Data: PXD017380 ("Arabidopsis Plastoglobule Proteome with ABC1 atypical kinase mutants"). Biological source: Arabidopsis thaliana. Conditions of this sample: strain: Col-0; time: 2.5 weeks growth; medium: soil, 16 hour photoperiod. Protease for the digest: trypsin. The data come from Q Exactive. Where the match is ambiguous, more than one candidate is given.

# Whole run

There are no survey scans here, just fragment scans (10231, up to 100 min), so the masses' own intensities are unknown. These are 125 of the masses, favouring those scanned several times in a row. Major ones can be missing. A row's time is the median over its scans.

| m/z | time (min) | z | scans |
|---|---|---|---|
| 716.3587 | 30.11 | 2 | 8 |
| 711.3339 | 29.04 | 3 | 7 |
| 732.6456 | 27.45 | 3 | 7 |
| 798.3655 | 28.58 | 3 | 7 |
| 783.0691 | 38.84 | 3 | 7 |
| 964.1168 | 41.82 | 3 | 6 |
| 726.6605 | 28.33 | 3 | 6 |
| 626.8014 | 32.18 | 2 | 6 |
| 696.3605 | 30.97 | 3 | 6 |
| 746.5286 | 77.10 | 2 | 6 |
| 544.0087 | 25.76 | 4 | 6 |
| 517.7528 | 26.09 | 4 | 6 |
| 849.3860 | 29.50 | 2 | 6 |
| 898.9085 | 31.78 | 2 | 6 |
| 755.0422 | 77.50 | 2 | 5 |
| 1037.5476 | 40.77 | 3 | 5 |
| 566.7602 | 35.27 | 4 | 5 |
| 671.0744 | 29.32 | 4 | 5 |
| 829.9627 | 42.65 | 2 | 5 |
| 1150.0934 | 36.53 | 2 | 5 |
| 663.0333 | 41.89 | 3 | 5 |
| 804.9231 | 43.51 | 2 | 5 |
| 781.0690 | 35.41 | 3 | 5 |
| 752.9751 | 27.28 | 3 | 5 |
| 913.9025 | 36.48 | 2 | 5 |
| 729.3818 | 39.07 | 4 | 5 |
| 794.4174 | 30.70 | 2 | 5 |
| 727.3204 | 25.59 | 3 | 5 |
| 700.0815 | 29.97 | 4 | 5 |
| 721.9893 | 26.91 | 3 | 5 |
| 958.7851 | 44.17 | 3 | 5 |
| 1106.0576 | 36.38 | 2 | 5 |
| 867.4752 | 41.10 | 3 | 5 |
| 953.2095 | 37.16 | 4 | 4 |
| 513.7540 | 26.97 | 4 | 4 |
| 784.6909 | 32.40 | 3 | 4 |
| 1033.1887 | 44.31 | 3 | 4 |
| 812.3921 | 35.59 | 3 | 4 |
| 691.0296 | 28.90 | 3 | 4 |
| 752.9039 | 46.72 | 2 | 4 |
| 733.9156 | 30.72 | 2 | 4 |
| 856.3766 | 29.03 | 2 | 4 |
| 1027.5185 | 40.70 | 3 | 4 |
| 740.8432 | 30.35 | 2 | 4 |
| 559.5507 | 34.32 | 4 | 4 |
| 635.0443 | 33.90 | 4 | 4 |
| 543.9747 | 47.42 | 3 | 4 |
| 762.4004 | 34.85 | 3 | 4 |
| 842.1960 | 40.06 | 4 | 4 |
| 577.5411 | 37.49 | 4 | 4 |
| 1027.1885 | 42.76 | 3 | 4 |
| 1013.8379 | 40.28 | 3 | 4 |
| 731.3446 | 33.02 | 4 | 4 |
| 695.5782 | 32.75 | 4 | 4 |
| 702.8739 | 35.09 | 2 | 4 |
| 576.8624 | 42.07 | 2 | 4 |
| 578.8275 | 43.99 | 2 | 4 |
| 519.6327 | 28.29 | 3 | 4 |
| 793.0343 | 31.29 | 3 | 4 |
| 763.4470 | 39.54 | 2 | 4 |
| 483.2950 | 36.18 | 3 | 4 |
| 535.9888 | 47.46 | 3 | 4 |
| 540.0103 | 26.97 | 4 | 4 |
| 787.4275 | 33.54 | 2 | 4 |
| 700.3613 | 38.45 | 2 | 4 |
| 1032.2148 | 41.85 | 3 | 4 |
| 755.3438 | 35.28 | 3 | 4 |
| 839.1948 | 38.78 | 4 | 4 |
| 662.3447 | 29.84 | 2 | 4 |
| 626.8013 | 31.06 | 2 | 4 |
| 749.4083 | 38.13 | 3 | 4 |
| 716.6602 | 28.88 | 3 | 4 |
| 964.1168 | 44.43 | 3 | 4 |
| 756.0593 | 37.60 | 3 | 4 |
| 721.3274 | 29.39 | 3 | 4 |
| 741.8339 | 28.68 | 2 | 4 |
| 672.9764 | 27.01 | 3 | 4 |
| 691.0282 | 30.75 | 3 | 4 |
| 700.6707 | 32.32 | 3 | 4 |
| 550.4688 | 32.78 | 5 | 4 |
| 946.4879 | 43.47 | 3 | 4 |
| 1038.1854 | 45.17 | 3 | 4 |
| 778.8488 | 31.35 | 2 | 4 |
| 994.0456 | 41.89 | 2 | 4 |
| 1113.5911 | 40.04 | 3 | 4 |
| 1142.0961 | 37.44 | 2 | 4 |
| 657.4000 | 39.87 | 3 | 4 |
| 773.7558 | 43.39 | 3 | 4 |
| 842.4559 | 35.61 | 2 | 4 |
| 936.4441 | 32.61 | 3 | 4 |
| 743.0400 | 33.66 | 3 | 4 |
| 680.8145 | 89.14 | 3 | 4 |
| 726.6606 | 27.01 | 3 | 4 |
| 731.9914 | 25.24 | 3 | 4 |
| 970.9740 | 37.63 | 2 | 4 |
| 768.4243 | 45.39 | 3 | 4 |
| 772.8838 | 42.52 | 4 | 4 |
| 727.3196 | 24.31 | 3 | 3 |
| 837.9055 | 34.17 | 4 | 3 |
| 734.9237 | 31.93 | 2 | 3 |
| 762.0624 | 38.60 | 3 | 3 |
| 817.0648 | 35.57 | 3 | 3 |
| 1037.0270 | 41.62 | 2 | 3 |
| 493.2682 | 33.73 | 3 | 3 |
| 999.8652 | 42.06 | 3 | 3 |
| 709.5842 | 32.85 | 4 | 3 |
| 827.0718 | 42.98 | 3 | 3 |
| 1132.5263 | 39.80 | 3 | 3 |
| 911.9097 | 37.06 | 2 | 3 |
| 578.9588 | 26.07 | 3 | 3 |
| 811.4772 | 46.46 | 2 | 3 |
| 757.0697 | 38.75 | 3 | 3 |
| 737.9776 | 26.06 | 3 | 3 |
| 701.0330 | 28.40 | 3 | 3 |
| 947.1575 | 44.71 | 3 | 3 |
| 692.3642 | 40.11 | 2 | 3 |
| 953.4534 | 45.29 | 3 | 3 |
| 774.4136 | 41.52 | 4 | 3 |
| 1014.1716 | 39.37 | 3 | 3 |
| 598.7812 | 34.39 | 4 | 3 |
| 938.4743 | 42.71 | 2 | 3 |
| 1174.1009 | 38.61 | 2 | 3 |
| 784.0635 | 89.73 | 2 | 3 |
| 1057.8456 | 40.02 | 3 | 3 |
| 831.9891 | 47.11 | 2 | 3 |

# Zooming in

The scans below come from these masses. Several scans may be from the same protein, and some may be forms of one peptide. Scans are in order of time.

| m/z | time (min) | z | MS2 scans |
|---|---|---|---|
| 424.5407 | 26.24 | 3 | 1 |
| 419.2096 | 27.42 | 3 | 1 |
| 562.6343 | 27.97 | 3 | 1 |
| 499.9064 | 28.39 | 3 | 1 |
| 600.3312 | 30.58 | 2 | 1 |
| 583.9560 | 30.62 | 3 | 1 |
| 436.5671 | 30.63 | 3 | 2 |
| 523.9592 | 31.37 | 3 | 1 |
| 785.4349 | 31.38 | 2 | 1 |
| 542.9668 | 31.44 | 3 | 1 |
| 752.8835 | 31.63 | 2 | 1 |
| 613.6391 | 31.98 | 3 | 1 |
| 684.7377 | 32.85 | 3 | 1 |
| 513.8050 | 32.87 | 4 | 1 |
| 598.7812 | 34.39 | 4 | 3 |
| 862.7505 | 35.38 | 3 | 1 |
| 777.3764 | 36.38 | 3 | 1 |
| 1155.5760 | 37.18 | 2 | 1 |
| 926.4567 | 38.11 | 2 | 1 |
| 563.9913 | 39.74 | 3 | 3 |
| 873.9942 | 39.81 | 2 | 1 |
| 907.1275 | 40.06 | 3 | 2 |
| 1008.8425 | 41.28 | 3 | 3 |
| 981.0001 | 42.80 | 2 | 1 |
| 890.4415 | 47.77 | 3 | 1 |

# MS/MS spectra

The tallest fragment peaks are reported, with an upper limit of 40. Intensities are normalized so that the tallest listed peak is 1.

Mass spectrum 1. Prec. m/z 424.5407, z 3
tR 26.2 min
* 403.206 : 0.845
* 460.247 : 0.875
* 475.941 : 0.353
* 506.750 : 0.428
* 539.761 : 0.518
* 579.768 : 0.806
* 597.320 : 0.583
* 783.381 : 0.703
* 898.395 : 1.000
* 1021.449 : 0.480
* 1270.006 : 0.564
Hits:
1. IM[Oxidation]LDGEHGIDR, 0.99
From: Fructose-bisphosphate aldolase 1, chloroplastic (FBA1, Q9SJU4)
Ion assignments:
460.247: y4
579.768: y10(2+)
597.320: y5
783.381: y7
898.395: y8

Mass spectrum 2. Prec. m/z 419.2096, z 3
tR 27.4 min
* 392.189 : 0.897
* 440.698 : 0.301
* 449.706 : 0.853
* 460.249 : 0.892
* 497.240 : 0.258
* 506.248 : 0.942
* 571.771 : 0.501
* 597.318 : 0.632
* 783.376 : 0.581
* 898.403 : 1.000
Against scan 1, the neutral mass is about 15.99 Da lighter. Recurring here: scan 1's y4, y5, y7 and y8. Moved by the same mass, divided by the ion's charge: that scan's y10(2+) to 571.771.
Hits:
1. IMLDGEHGIDR, 0.99
From: Fructose-bisphosphate aldolase 1, chloroplastic (FBA1, Q9SJU4)
Ion assignments:
392.189: y7(2+)
440.698: y8-H2O(2+)
449.706: y8(2+)
460.249: y4
497.240: y9-H2O(2+)
506.248: y9(2+)
571.771: y10(2+)
597.318: y5
783.376: y7
898.403: y8

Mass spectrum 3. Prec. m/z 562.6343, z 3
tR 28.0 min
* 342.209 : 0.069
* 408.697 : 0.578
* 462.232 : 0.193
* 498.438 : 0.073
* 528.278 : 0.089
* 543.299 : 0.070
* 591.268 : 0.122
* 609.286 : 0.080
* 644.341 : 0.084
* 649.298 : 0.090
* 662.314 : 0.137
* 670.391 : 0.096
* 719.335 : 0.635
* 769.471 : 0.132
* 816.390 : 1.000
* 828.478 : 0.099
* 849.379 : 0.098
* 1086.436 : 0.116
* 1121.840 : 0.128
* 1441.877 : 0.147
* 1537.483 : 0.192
Hits:
1. LLKPSMVTPGAEATDR, 0.90
From: Fructose-bisphosphate aldolase 1, chloroplastic (FBA1, Q9SJU4)
Ion assignments:
408.697: y8(2+)
462.232: y4
591.268: y5
609.286: y12-NH3(2+)
662.314: y6
670.391: b6
719.335: y7
769.471: b7
816.390: y8

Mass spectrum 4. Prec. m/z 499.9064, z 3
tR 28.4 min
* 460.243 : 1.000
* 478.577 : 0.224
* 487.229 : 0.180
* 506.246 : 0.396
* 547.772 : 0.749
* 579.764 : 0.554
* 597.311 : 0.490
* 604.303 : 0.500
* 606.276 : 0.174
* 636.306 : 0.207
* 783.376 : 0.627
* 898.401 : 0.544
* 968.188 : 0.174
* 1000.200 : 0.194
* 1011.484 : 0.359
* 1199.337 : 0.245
Relative to scan 1, this peptide measures about 226.10 Da heavier. Shared peaks include scan 1's y5, y7, y8 and y10(2+).
Hits:
1. PEIM[Oxidation]LDGEHGIDR, 0.99
From: Fructose-bisphosphate aldolase 1, chloroplastic (FBA1, Q9SJU4)
Ion assignments:
506.246: y9(2+)
579.764: y10(2+)
597.311: y5
604.303: y11-CH4SO(2+)
636.306: y11(2+)
783.376: y7
898.401: y8
1011.484: y9

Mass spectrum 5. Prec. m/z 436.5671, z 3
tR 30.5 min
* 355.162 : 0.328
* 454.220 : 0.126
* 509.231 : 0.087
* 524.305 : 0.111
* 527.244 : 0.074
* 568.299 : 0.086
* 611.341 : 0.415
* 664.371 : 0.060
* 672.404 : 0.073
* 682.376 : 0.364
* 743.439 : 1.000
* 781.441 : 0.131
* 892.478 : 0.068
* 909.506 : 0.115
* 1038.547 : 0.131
Hits:
1. ATPEQVASYTLK, 0.99
From: Fructose-bisphosphate aldolase 1, chloroplastic (FBA1, Q9SJU4)
Ion assignments:
355.162: internal-PEQ
509.231: b5-H2O
524.305: y4
527.244: b5
568.299: y10(2+)
611.341: y5
664.371: y6-H2O
682.376: y6
781.441: y7
892.478: y8-NH3
909.506: y8
1038.547: y9

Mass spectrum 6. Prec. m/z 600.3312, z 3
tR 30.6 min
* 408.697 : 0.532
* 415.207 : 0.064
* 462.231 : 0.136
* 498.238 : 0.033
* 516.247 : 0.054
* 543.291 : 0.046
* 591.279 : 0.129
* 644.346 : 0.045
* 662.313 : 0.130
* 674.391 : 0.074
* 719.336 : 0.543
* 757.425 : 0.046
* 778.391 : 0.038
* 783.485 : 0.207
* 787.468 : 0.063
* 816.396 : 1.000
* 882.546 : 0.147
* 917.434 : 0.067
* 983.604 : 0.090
Against scan 3, the neutral mass is about 113.09 Da heavier. Shared peaks include scan 3's y4, y5, y6, y7, y8 and y8(2+). Moved by the same mass: that scan's b6 to 783.485 (b7 here), b7 to 882.546 (b8 here).
Hits:
1. ILLKPSMVTPGAEATDR, 0.90
From: Fructose-bisphosphate aldolase 1, chloroplastic (FBA1, Q9SJU4)
Ion assignments:
408.697: y8(2+)
462.231: y4
516.247: internal-PSMVT
591.279: y5
662.313: y6
719.336: y7
778.391: y15-NH3(2+)
783.485: b7
816.396: y8
882.546: b8
917.434: y9
983.604: b9

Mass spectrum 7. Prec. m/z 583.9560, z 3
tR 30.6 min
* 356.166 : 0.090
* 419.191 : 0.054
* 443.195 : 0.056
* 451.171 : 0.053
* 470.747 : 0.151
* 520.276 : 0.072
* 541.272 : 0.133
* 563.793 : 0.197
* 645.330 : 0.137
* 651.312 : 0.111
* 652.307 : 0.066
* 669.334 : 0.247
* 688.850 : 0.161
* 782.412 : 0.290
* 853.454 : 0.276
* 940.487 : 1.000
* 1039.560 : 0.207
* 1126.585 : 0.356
Hits:
1. ELMSYSVSAIQEQHK, 0.99
From: Probable protein phosphatase 2C 80 (At5g66720, Q9LVQ8)
Ion assignments:
356.166: b3-H2O
443.195: b4-H2O
470.747: y8(2+)
520.276: y9(2+)
541.272: y4
563.793: y10(2+)
645.330: y11(2+)
651.312: y5-H2O
652.307: y5-NH3
669.334: y5
688.850: y12(2+)
782.412: y6
853.454: y7
940.487: y8
1039.560: y9
1126.585: y10

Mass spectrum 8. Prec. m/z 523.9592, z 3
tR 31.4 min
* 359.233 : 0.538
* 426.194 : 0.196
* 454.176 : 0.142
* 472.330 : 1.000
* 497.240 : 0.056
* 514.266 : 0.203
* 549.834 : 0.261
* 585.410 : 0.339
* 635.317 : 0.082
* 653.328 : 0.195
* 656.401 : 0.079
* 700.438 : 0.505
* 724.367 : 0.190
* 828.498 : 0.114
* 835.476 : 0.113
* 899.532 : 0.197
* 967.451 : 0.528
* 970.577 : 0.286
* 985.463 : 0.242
Hits:
1. EENVKAAQDILLAR, 0.99
From: Fructose-bisphosphate aldolase 1, chloroplastic (FBA1, Q9SJU4)
Ion assignments:
359.233: y3
472.330: y4
549.834: y10(2+)
585.410: y5
653.328: b6-H2O
656.401: y12(2+)
700.438: y6
724.367: b7-H2O
828.498: y7
899.532: y8
967.451: b9-H2O
970.577: y9
985.463: b9

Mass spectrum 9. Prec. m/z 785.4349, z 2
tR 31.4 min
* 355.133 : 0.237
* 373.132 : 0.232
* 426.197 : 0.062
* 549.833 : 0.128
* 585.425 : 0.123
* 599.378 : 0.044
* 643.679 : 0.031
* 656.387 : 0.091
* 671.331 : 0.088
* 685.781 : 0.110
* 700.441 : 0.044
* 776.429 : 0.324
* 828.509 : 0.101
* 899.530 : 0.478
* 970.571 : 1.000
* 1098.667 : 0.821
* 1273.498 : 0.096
The same neutral mass as scan 8, in a different charge state and at about the same time. The peaks in common include that scan's y6, y7, y8, y9, y10(2+) and y12(2+).
Hits:
1. EENVKAAQDILLAR, 0.99
From: Fructose-bisphosphate aldolase 1, chloroplastic (FBA1, Q9SJU4)
Ion assignments:
373.132: b3
549.833: y10(2+)
599.378: y11(2+)
656.387: y12(2+)
671.331: b6
700.441: y6
776.429: parent-H2O(2+)
828.509: y7
899.530: y8
970.571: y9
1098.667: y10

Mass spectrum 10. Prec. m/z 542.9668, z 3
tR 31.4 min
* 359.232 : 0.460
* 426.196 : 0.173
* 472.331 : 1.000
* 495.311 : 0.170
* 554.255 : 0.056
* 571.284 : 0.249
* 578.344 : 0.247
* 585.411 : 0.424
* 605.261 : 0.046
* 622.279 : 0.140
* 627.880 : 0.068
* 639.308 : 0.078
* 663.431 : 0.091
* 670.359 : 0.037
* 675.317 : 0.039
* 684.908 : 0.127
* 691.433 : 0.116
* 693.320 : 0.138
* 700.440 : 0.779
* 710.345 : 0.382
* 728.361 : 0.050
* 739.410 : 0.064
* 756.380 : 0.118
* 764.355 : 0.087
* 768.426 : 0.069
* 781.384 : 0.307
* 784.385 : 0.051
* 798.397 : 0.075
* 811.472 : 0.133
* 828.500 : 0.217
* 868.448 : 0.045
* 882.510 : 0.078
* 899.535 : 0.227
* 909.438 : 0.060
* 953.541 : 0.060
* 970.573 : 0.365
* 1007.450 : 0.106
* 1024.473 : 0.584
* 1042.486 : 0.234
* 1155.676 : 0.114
Against scan 8, the neutral mass is about 57.02 Da heavier. The peaks in common include scan 8's y4, y5, y6, y7, y8 and y9. Moved by the same mass, divided by the ion's charge: scan 8's b9 to 1042.486, y10(2+) to 578.344, y12(2+) to 684.908.
Hits:
1. EENVK[Carbamidomethyl]AAQDILLAR, 0.90
From: Fructose-bisphosphate aldolase 1, chloroplastic (FBA1, Q9SJU4)
Ion assignments:
472.331: y4
578.344: y10(2+)
585.411: y5
627.880: y11(2+)
639.308: b5-H2O
684.908: y12(2+)
700.440: y6
710.345: b6-H2O
728.361: b6
781.384: b7-H2O
811.472: y7-NH3
828.500: y7
882.510: y8-NH3
899.535: y8
909.438: b8-H2O
953.541: y9-NH3
970.573: y9
1024.473: b9-H2O
1042.486: b9
1155.676: y10

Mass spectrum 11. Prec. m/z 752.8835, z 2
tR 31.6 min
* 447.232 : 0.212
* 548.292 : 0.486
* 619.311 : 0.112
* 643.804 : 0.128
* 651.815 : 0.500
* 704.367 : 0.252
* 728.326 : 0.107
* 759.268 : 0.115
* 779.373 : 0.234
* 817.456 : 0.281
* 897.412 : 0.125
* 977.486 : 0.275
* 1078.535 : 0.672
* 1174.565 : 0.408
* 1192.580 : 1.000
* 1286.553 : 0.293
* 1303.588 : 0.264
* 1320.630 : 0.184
Hits:
1. ALQNTC[Carbamidomethyl]LK[Formyl]TWGGK, 0.85
From: Fructose-bisphosphate aldolase 1, chloroplastic (FBA1, Q9SJU4)
Ion assignments:
447.232: y4
548.292: y5
651.815: y11-H2O(2+)
704.367: y6
817.456: y7
977.486: y8
1078.535: y9
1174.565: y10-H2O
1192.580: y10
1303.588: y11-NH3
1320.630: y11

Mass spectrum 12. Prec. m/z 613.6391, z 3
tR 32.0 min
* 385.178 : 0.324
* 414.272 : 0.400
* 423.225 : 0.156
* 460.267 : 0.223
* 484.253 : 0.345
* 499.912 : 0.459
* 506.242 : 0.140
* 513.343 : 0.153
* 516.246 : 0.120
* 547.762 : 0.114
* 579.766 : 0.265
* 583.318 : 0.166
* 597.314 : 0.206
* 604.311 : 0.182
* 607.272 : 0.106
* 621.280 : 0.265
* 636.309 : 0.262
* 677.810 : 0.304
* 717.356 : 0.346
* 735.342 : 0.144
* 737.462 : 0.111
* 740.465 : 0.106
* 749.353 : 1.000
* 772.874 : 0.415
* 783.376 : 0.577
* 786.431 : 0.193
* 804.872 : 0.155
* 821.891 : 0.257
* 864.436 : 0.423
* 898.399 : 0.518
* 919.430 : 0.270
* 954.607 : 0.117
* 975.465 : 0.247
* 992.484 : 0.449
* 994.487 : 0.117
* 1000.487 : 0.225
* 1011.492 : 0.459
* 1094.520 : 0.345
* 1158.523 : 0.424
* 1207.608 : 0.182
Against scan 4, the neutral mass is about 341.20 Da heavier. The peaks in common include that scan's y5, y7, y8, y9, y9(2+), y10(2+) and y11(2+).
Hits:
1. IVEPEIM[Oxidation]LDGEHGIDR, 0.90
From: Fructose-bisphosphate aldolase 1, chloroplastic (FBA1, Q9SJU4)
Ion assignments:
506.242: y9(2+)
547.762: y10-CH4SO(2+)
579.766: y10(2+)
597.314: y5
604.311: y11-CH4SO(2+)
636.309: y11(2+)
717.356: y13-CH4SO(2+)
749.353: y13(2+)
783.376: y7
804.872: y14-H2O(2+)
898.399: y8
1011.492: y9
1094.520: y10-CH4SO
1158.523: y10
1207.608: y11-CH4SO

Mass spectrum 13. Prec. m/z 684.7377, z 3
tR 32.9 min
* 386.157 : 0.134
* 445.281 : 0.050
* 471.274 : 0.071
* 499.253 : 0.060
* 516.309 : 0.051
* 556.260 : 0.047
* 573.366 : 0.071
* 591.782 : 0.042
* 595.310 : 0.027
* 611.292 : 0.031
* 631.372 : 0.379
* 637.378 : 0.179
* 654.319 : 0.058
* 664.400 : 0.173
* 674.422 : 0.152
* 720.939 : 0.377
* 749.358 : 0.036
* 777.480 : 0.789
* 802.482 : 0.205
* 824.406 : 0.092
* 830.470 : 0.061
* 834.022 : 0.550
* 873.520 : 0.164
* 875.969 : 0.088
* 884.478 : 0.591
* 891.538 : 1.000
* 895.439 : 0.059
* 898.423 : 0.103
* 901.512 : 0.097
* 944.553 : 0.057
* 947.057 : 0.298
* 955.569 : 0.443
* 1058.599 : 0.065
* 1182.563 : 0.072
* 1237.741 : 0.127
Hits:
1. AAQDILLARAKANSLAQLGK, 0.99
From: Fructose-bisphosphate aldolase 1, chloroplastic (FBA1, Q9SJU4)
Ion assignments:
445.281: y4
499.253: b5
516.309: y5
595.310: b6-NH3
637.378: y18(3+)
664.400: y13(2+)
720.939: y14(2+)
777.480: y15(2+)
830.470: y8
834.022: y16(2+)
884.478: y9-NH3
891.538: y17(2+)
901.512: y9
944.553: b19-H2O(2+)
947.057: y18-NH3(2+)
955.569: y18(2+)

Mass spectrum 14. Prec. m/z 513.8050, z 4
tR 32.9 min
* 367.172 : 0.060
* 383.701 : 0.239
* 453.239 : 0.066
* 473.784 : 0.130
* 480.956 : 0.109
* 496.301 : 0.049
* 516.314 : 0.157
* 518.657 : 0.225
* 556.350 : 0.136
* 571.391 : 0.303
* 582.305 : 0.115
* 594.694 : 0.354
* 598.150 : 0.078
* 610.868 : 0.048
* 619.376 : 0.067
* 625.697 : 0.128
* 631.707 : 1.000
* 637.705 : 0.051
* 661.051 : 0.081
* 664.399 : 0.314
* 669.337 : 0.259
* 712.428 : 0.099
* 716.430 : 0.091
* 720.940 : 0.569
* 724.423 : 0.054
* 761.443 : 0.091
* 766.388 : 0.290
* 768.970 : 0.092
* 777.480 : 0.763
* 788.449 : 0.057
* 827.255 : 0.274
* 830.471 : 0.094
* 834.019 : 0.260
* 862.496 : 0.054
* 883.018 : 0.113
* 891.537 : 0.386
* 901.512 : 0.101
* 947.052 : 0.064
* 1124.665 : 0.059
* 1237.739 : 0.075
Same neutral mass as scan 13, in a different charge state and at about the same time. Shared peaks include scan 13's y5, y8, y9, y13(2+), y14(2+), y15(2+), y16(2+) and y17(2+).
Hits:
1. AAQDILLARAKANSLAQLGK, 0.99
From: Fructose-bisphosphate aldolase 1, chloroplastic (FBA1, Q9SJU4)
Ion assignments:
480.956: y14(3+)
516.314: y5
518.657: y15(3+)
556.350: y16(3+)
594.694: y17(3+)
661.051: y19(3+)
664.399: y13(2+)
712.428: y14-NH3(2+)
716.430: y7
720.940: y14(2+)
768.970: y15-NH3(2+)
777.480: y15(2+)
830.471: y8
834.019: y16(2+)
883.018: y17-NH3(2+)
891.537: y17(2+)
901.512: y9
947.052: y18-NH3(2+)

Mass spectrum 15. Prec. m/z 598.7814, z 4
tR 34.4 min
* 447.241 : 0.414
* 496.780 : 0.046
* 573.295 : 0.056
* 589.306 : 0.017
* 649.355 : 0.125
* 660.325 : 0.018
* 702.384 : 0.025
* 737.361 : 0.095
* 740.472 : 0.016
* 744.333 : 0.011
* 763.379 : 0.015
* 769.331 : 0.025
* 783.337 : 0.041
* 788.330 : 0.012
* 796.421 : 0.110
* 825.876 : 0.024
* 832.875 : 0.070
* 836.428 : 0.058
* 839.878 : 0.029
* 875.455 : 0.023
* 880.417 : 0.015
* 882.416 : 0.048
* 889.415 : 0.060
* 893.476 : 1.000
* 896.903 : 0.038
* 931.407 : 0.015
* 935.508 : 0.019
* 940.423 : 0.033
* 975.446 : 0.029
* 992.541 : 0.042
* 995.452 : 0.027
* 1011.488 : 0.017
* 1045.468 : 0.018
Hits: unidentified

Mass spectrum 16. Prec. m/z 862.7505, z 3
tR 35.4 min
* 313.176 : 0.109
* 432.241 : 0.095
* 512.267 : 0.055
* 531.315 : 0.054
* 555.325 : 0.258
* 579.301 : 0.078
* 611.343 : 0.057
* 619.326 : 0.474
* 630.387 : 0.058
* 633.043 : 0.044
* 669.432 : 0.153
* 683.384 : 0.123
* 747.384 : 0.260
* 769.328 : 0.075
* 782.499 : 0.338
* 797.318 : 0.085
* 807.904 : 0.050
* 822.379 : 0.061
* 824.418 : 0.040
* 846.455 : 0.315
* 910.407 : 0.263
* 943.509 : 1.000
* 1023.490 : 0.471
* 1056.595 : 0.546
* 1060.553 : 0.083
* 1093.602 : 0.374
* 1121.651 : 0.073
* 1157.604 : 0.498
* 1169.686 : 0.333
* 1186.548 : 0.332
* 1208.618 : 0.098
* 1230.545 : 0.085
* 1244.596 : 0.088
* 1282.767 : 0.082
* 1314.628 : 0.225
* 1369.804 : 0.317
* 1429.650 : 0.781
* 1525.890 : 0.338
Hits:
1. AQEEMAHLLYGADPDVVQPM[Oxidation]TVR, 0.90
From: GDSL esterase/lipase ESM1 (ESM1, Q9LJG3)
Ion assignments:
555.325: y5-CH4SO
579.301: y10(2+)
619.326: y5
683.384: y6-CH4SO
747.384: y6
769.328: a7
797.318: b7
846.455: y7
910.407: b8
1023.490: b9
1060.553: y9
1093.602: y10-CH4SO
1157.604: y10
1186.548: b10
1314.628: b12
1429.650: b13
Looks chimeric with: AKGVSLLLPTDVVVADK, 2+, precursor 863.02. Ions: y5 531.315, y6 630.387, b7 669.432, y9 943.509, y10 1056.595, y11 1169.686, y12 1282.767, y13 1369.804, y15 1525.890

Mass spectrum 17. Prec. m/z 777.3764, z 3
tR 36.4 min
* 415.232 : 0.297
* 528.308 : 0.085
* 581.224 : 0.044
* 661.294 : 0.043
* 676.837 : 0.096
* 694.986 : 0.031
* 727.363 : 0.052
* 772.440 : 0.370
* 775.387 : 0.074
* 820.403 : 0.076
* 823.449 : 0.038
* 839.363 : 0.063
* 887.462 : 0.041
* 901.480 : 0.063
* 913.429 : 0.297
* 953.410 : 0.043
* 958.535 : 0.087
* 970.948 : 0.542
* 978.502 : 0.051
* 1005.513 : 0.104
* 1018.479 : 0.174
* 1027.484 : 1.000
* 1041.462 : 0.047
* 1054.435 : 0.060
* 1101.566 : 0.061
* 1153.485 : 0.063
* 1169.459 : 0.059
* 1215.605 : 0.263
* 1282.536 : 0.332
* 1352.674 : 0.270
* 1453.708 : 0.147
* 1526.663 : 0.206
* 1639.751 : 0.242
Hits:
1. YIIDGEWTHNEAEPFIGPNK, 0.99
From: Phosphoglucan phosphatase DSP4, chloroplastic (DSP4, Q9FEB5)
Ion assignments:
415.232: y4
528.308: y5
676.837: y12(2+)
727.363: y13(2+)
772.440: y7
820.403: y14(2+)
901.480: y8
913.429: y16(2+)
970.948: y17(2+)
1018.479: y18-H2O(2+)
1027.484: y18(2+)
1101.566: y10
1215.605: y11
1352.674: y12
1453.708: y13

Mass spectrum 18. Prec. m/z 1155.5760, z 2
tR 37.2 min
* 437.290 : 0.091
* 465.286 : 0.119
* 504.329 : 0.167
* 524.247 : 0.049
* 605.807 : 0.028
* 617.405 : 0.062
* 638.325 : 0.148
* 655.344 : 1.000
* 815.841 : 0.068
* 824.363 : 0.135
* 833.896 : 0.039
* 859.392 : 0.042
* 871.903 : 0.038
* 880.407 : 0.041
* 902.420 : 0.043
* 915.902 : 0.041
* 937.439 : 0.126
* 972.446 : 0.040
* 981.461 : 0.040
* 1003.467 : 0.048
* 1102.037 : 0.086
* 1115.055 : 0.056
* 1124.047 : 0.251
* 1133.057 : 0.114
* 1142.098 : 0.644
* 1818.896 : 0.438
Hits: no reliable match

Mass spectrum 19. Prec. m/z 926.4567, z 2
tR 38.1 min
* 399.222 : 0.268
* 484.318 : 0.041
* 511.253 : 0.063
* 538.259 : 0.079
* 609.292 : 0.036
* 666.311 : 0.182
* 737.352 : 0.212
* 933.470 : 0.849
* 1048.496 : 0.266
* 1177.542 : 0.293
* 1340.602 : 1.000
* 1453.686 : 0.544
Hits:
1. GIEVIYEDPVAGADFEK, 0.99
From: Monodehydroascorbate reductase, chloroplastic/mitochondrial (MDAR5, P92947)
Ion assignments:
399.222: b4
511.253: internal-PVAGAD
609.292: y5
666.311: y6
737.352: y7
933.470: y9
1048.496: y10
1177.542: y11
1340.602: y12
1453.686: y13

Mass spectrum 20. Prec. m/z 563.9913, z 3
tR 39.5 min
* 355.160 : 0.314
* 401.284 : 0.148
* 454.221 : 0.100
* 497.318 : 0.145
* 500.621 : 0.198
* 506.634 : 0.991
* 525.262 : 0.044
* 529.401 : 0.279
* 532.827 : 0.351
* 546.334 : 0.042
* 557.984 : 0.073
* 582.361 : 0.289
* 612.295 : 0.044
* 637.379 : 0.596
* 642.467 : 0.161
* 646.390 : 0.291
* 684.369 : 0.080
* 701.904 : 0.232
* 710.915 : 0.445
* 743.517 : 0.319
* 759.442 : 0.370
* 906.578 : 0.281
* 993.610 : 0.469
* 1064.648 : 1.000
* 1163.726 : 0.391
Compared with scan 5, the neutral mass is about 382.27 Da heavier. Moved by the same mass, divided by the ion's charge: scan 5's y4 to 906.578 (y7 here), y5 to 993.610 (y8 here), y6 to 1064.648 (y9 here), y7 to 1163.726 (y10 here), y10(2+) to 759.442 (y13(2+) here).
Hits:
1. ATPEQVASYTLKLLR, 0.99
From: Fructose-bisphosphate aldolase 1, chloroplastic (FBA1, Q9SJU4)
Ion assignments:
355.160: internal-PEQ
401.284: y3
532.827: y9(2+)
557.984: parent-H2O(3+)
582.361: y10(2+)
612.295: internal-PEQVAS
637.379: y11-H2O(2+)
642.467: y5
646.390: y11(2+)
701.904: y12-H2O(2+)
710.915: y12(2+)
743.517: y6
759.442: y13(2+)
906.578: y7
993.610: y8
1064.648: y9
1163.726: y10

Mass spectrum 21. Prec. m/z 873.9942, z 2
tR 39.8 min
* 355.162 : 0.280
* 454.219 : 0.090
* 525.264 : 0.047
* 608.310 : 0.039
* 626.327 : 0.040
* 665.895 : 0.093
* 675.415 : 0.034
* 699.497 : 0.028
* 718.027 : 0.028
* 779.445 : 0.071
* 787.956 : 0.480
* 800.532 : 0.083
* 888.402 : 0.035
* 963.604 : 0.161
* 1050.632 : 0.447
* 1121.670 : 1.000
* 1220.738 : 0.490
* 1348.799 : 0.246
Compared with scan 20, the neutral mass is about 57.02 Da heavier. Moved by the same mass: that scan's y5 to 699.497, y6 to 800.532, y7 to 963.604, y8 to 1050.632, y9 to 1121.670.
Hits:
1. ATPEQVASYTLK[Carbamidomethyl]LLR, 0.70
From: Fructose-bisphosphate aldolase 1, chloroplastic (FBA1, Q9SJU4), if the peptide is right
Ion assignments:
355.162: internal-PEQ
608.310: b6-H2O
626.327: b6
665.895: y11-H2O(2+)
699.497: y5
779.445: y13-NH3(2+)
787.956: y13(2+)
800.532: y6
963.604: y7
1050.632: y8
1121.670: y9
1220.738: y10
1348.799: y11

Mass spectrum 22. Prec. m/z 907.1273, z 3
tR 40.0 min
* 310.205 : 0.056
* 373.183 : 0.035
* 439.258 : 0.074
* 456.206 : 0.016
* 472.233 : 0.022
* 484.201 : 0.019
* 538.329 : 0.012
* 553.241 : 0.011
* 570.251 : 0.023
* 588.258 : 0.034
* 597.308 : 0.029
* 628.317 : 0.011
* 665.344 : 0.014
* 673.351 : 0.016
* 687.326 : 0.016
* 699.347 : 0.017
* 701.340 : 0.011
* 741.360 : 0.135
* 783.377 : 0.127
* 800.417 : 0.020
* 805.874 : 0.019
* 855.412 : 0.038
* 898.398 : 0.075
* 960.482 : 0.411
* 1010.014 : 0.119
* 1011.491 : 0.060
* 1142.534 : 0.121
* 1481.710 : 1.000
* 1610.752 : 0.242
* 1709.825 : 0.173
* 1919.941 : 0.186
Against scan 2, this peptide measures about 1463.75 Da heavier. The peaks in common include that scan's y5, y7 and y8.
Hits:
1. ISQDSGLVPIVEPEIMLDGEHGIDR, 0.99
From: Fructose-bisphosphate aldolase 1, chloroplastic (FBA1, Q9SJU4)
Ion assignments:
439.258: internal-PIVE
570.251: b6-H2O
588.258: b6
597.308: y5
628.317: y11(2+)
673.351: a7
701.340: b7
741.360: y13(2+)
783.377: y7
800.417: b8
805.874: y14(2+)
855.412: y15(2+)
898.398: y8
960.482: y17(2+)
1010.014: y18(2+)
1011.491: y9
1142.534: y10
1481.710: y13
1610.752: y14
1709.825: y15
1919.941: y17

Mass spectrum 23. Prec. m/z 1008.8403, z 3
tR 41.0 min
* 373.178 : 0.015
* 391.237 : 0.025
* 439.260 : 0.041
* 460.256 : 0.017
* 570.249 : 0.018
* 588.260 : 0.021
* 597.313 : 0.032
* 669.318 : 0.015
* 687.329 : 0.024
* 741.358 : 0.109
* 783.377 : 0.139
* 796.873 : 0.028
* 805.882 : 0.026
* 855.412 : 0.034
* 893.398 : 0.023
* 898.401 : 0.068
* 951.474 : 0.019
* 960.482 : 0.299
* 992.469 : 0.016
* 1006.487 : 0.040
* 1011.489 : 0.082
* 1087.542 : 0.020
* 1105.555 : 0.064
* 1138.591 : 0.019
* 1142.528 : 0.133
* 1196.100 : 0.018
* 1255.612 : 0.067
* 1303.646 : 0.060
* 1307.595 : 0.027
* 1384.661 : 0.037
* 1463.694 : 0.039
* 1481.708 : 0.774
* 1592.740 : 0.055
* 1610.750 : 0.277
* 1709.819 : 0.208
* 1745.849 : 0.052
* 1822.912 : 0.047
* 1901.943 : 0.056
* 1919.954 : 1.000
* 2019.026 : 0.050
Compared with scan 22, the neutral mass is about 305.14 Da heavier. Shared peaks include scan 22's y13, y13(2+), y14, y14(2+), y15, y15(2+), y17 and y17(2+). Moved by the same mass: scan 22's b6 to 893.398 (b9 here), b7 to 1006.487 (b10 here), b8 to 1105.555 (b11 here).
Hits:
1. YAAISQDSGLVPIVEPEIMLDGEHGIDR, 0.99
From: Fructose-bisphosphate aldolase 1, chloroplastic (FBA1, Q9SJU4)
Ion assignments:
439.260: internal-PIVE
460.256: y4
597.313: y5
741.358: y13(2+)
783.377: y7
796.873: y14-H2O(2+)
805.882: y14(2+)
855.412: y15(2+)
893.398: b9
898.401: y8
951.474: y17-H2O(2+)
960.482: y17(2+)
1006.487: b10
1011.489: y9
1087.542: b11-H2O
1105.555: b11
1138.591: y21(2+)
1142.528: y10
1196.100: y22(2+)
1255.612: y11
1303.646: y24(2+)
1384.661: y12
1463.694: y13-H2O
1481.708: y13
1592.740: y14-H2O
1610.750: y14
1709.819: y15
1822.912: y16
1901.943: y17-H2O
1919.954: y17
2019.026: y18

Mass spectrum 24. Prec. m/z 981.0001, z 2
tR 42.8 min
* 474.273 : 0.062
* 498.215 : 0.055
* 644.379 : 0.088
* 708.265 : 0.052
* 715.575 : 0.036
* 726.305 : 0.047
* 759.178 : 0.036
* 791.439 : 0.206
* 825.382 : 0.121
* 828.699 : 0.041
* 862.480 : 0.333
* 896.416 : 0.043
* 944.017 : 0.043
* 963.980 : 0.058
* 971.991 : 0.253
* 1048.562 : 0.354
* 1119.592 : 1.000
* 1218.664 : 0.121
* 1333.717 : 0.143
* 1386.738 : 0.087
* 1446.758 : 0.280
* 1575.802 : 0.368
Hits:
1. QSGLENNVAWAFGLGLER, 0.99
From: Phenylalanine--tRNA ligase, chloroplastic/mitochondrial (At3g58140, Q94K73)
Ion assignments:
474.273: y4
498.215: b5-NH3
644.379: y6
726.305: b7-NH3
791.439: y7
825.382: b8-NH3
862.480: y8
896.416: b9-NH3
971.991: parent-H2O(2+)
1048.562: y9
1119.592: y10
1218.664: y11
1446.758: y13
1575.802: y14

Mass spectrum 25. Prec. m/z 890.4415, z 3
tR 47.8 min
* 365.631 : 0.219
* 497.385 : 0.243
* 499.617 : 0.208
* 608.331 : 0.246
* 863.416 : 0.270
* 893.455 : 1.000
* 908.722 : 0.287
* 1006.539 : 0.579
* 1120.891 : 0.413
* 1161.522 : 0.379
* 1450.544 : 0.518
Hits:
1. FEDDSIDETSILAQVLGVESSISSK, 0.60
From: AT5g47860/MCA23_20 (MCA23.20, Q9FIJ5), if the peptide is right
Ion assignments:
608.331: y6
893.455: y9
1006.539: y10

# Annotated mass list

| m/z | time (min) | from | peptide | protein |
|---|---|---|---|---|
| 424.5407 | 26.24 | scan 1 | IM[Oxidation]LDGEHGIDR | FBA1 |
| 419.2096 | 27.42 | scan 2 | IMLDGEHGIDR | FBA1 |
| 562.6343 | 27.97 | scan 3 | LLKPSMVTPGAEATDR | FBA1 |
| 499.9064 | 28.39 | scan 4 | PEIM[Oxidation]LDGEHGIDR | FBA1 |
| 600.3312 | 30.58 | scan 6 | ILLKPSMVTPGAEATDR | FBA1 |
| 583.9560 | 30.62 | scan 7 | ELMSYSVSAIQEQHK | At5g66720 |
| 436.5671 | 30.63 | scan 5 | ATPEQVASYTLK | FBA1 |
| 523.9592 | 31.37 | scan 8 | EENVKAAQDILLAR | FBA1 |
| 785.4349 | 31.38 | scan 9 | EENVKAAQDILLAR | FBA1 |
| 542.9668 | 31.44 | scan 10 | EENVK[Carbamidomethyl]AAQDILLAR | FBA1 |
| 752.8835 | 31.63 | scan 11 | ALQNTC[Carbamidomethyl]LK[Formyl]TWGGK | FBA1 |
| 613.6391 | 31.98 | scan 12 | IVEPEIM[Oxidation]LDGEHGIDR | FBA1 |
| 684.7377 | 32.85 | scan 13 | AAQDILLARAKANSLAQLGK | FBA1 |
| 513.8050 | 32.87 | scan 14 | AAQDILLARAKANSLAQLGK | FBA1 |
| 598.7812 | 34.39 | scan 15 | unknown | - |
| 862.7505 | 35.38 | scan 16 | AQEEMAHLLYGADPDVVQPM[Oxidation]TVR | ESM1 |
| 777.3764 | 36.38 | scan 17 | YIIDGEWTHNEAEPFIGPNK | DSP4 |
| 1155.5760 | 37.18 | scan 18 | unknown | - |
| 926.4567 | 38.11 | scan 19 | GIEVIYEDPVAGADFEK | MDAR5 |
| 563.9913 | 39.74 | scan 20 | ATPEQVASYTLKLLR | FBA1 |
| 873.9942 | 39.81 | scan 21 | ATPEQVASYTLK[Carbamidomethyl]LLR (uncertain) | FBA1, if the peptide is right |
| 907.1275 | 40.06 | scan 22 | ISQDSGLVPIVEPEIMLDGEHGIDR | FBA1 |
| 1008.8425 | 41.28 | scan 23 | YAAISQDSGLVPIVEPEIMLDGEHGIDR | FBA1 |
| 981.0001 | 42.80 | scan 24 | QSGLENNVAWAFGLGLER | At3g58140 |
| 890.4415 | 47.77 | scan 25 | FEDDSIDETSILAQVLGVESSISSK (uncertain) | MCA23.20, if the peptide is right |

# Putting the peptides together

- Scans 1, 2, 3, 4, 5, 6, 8, 9, 10, 11, 12, 13, 14, 20, 22 and 23: 12 peptides of Fructose-bisphosphate aldolase 1, chloroplastic (FBA1, Q9SJU4). These scans cover residues 212-239, 265-296 and 341-378 of its 399 residues. Scan 21 may belong here too.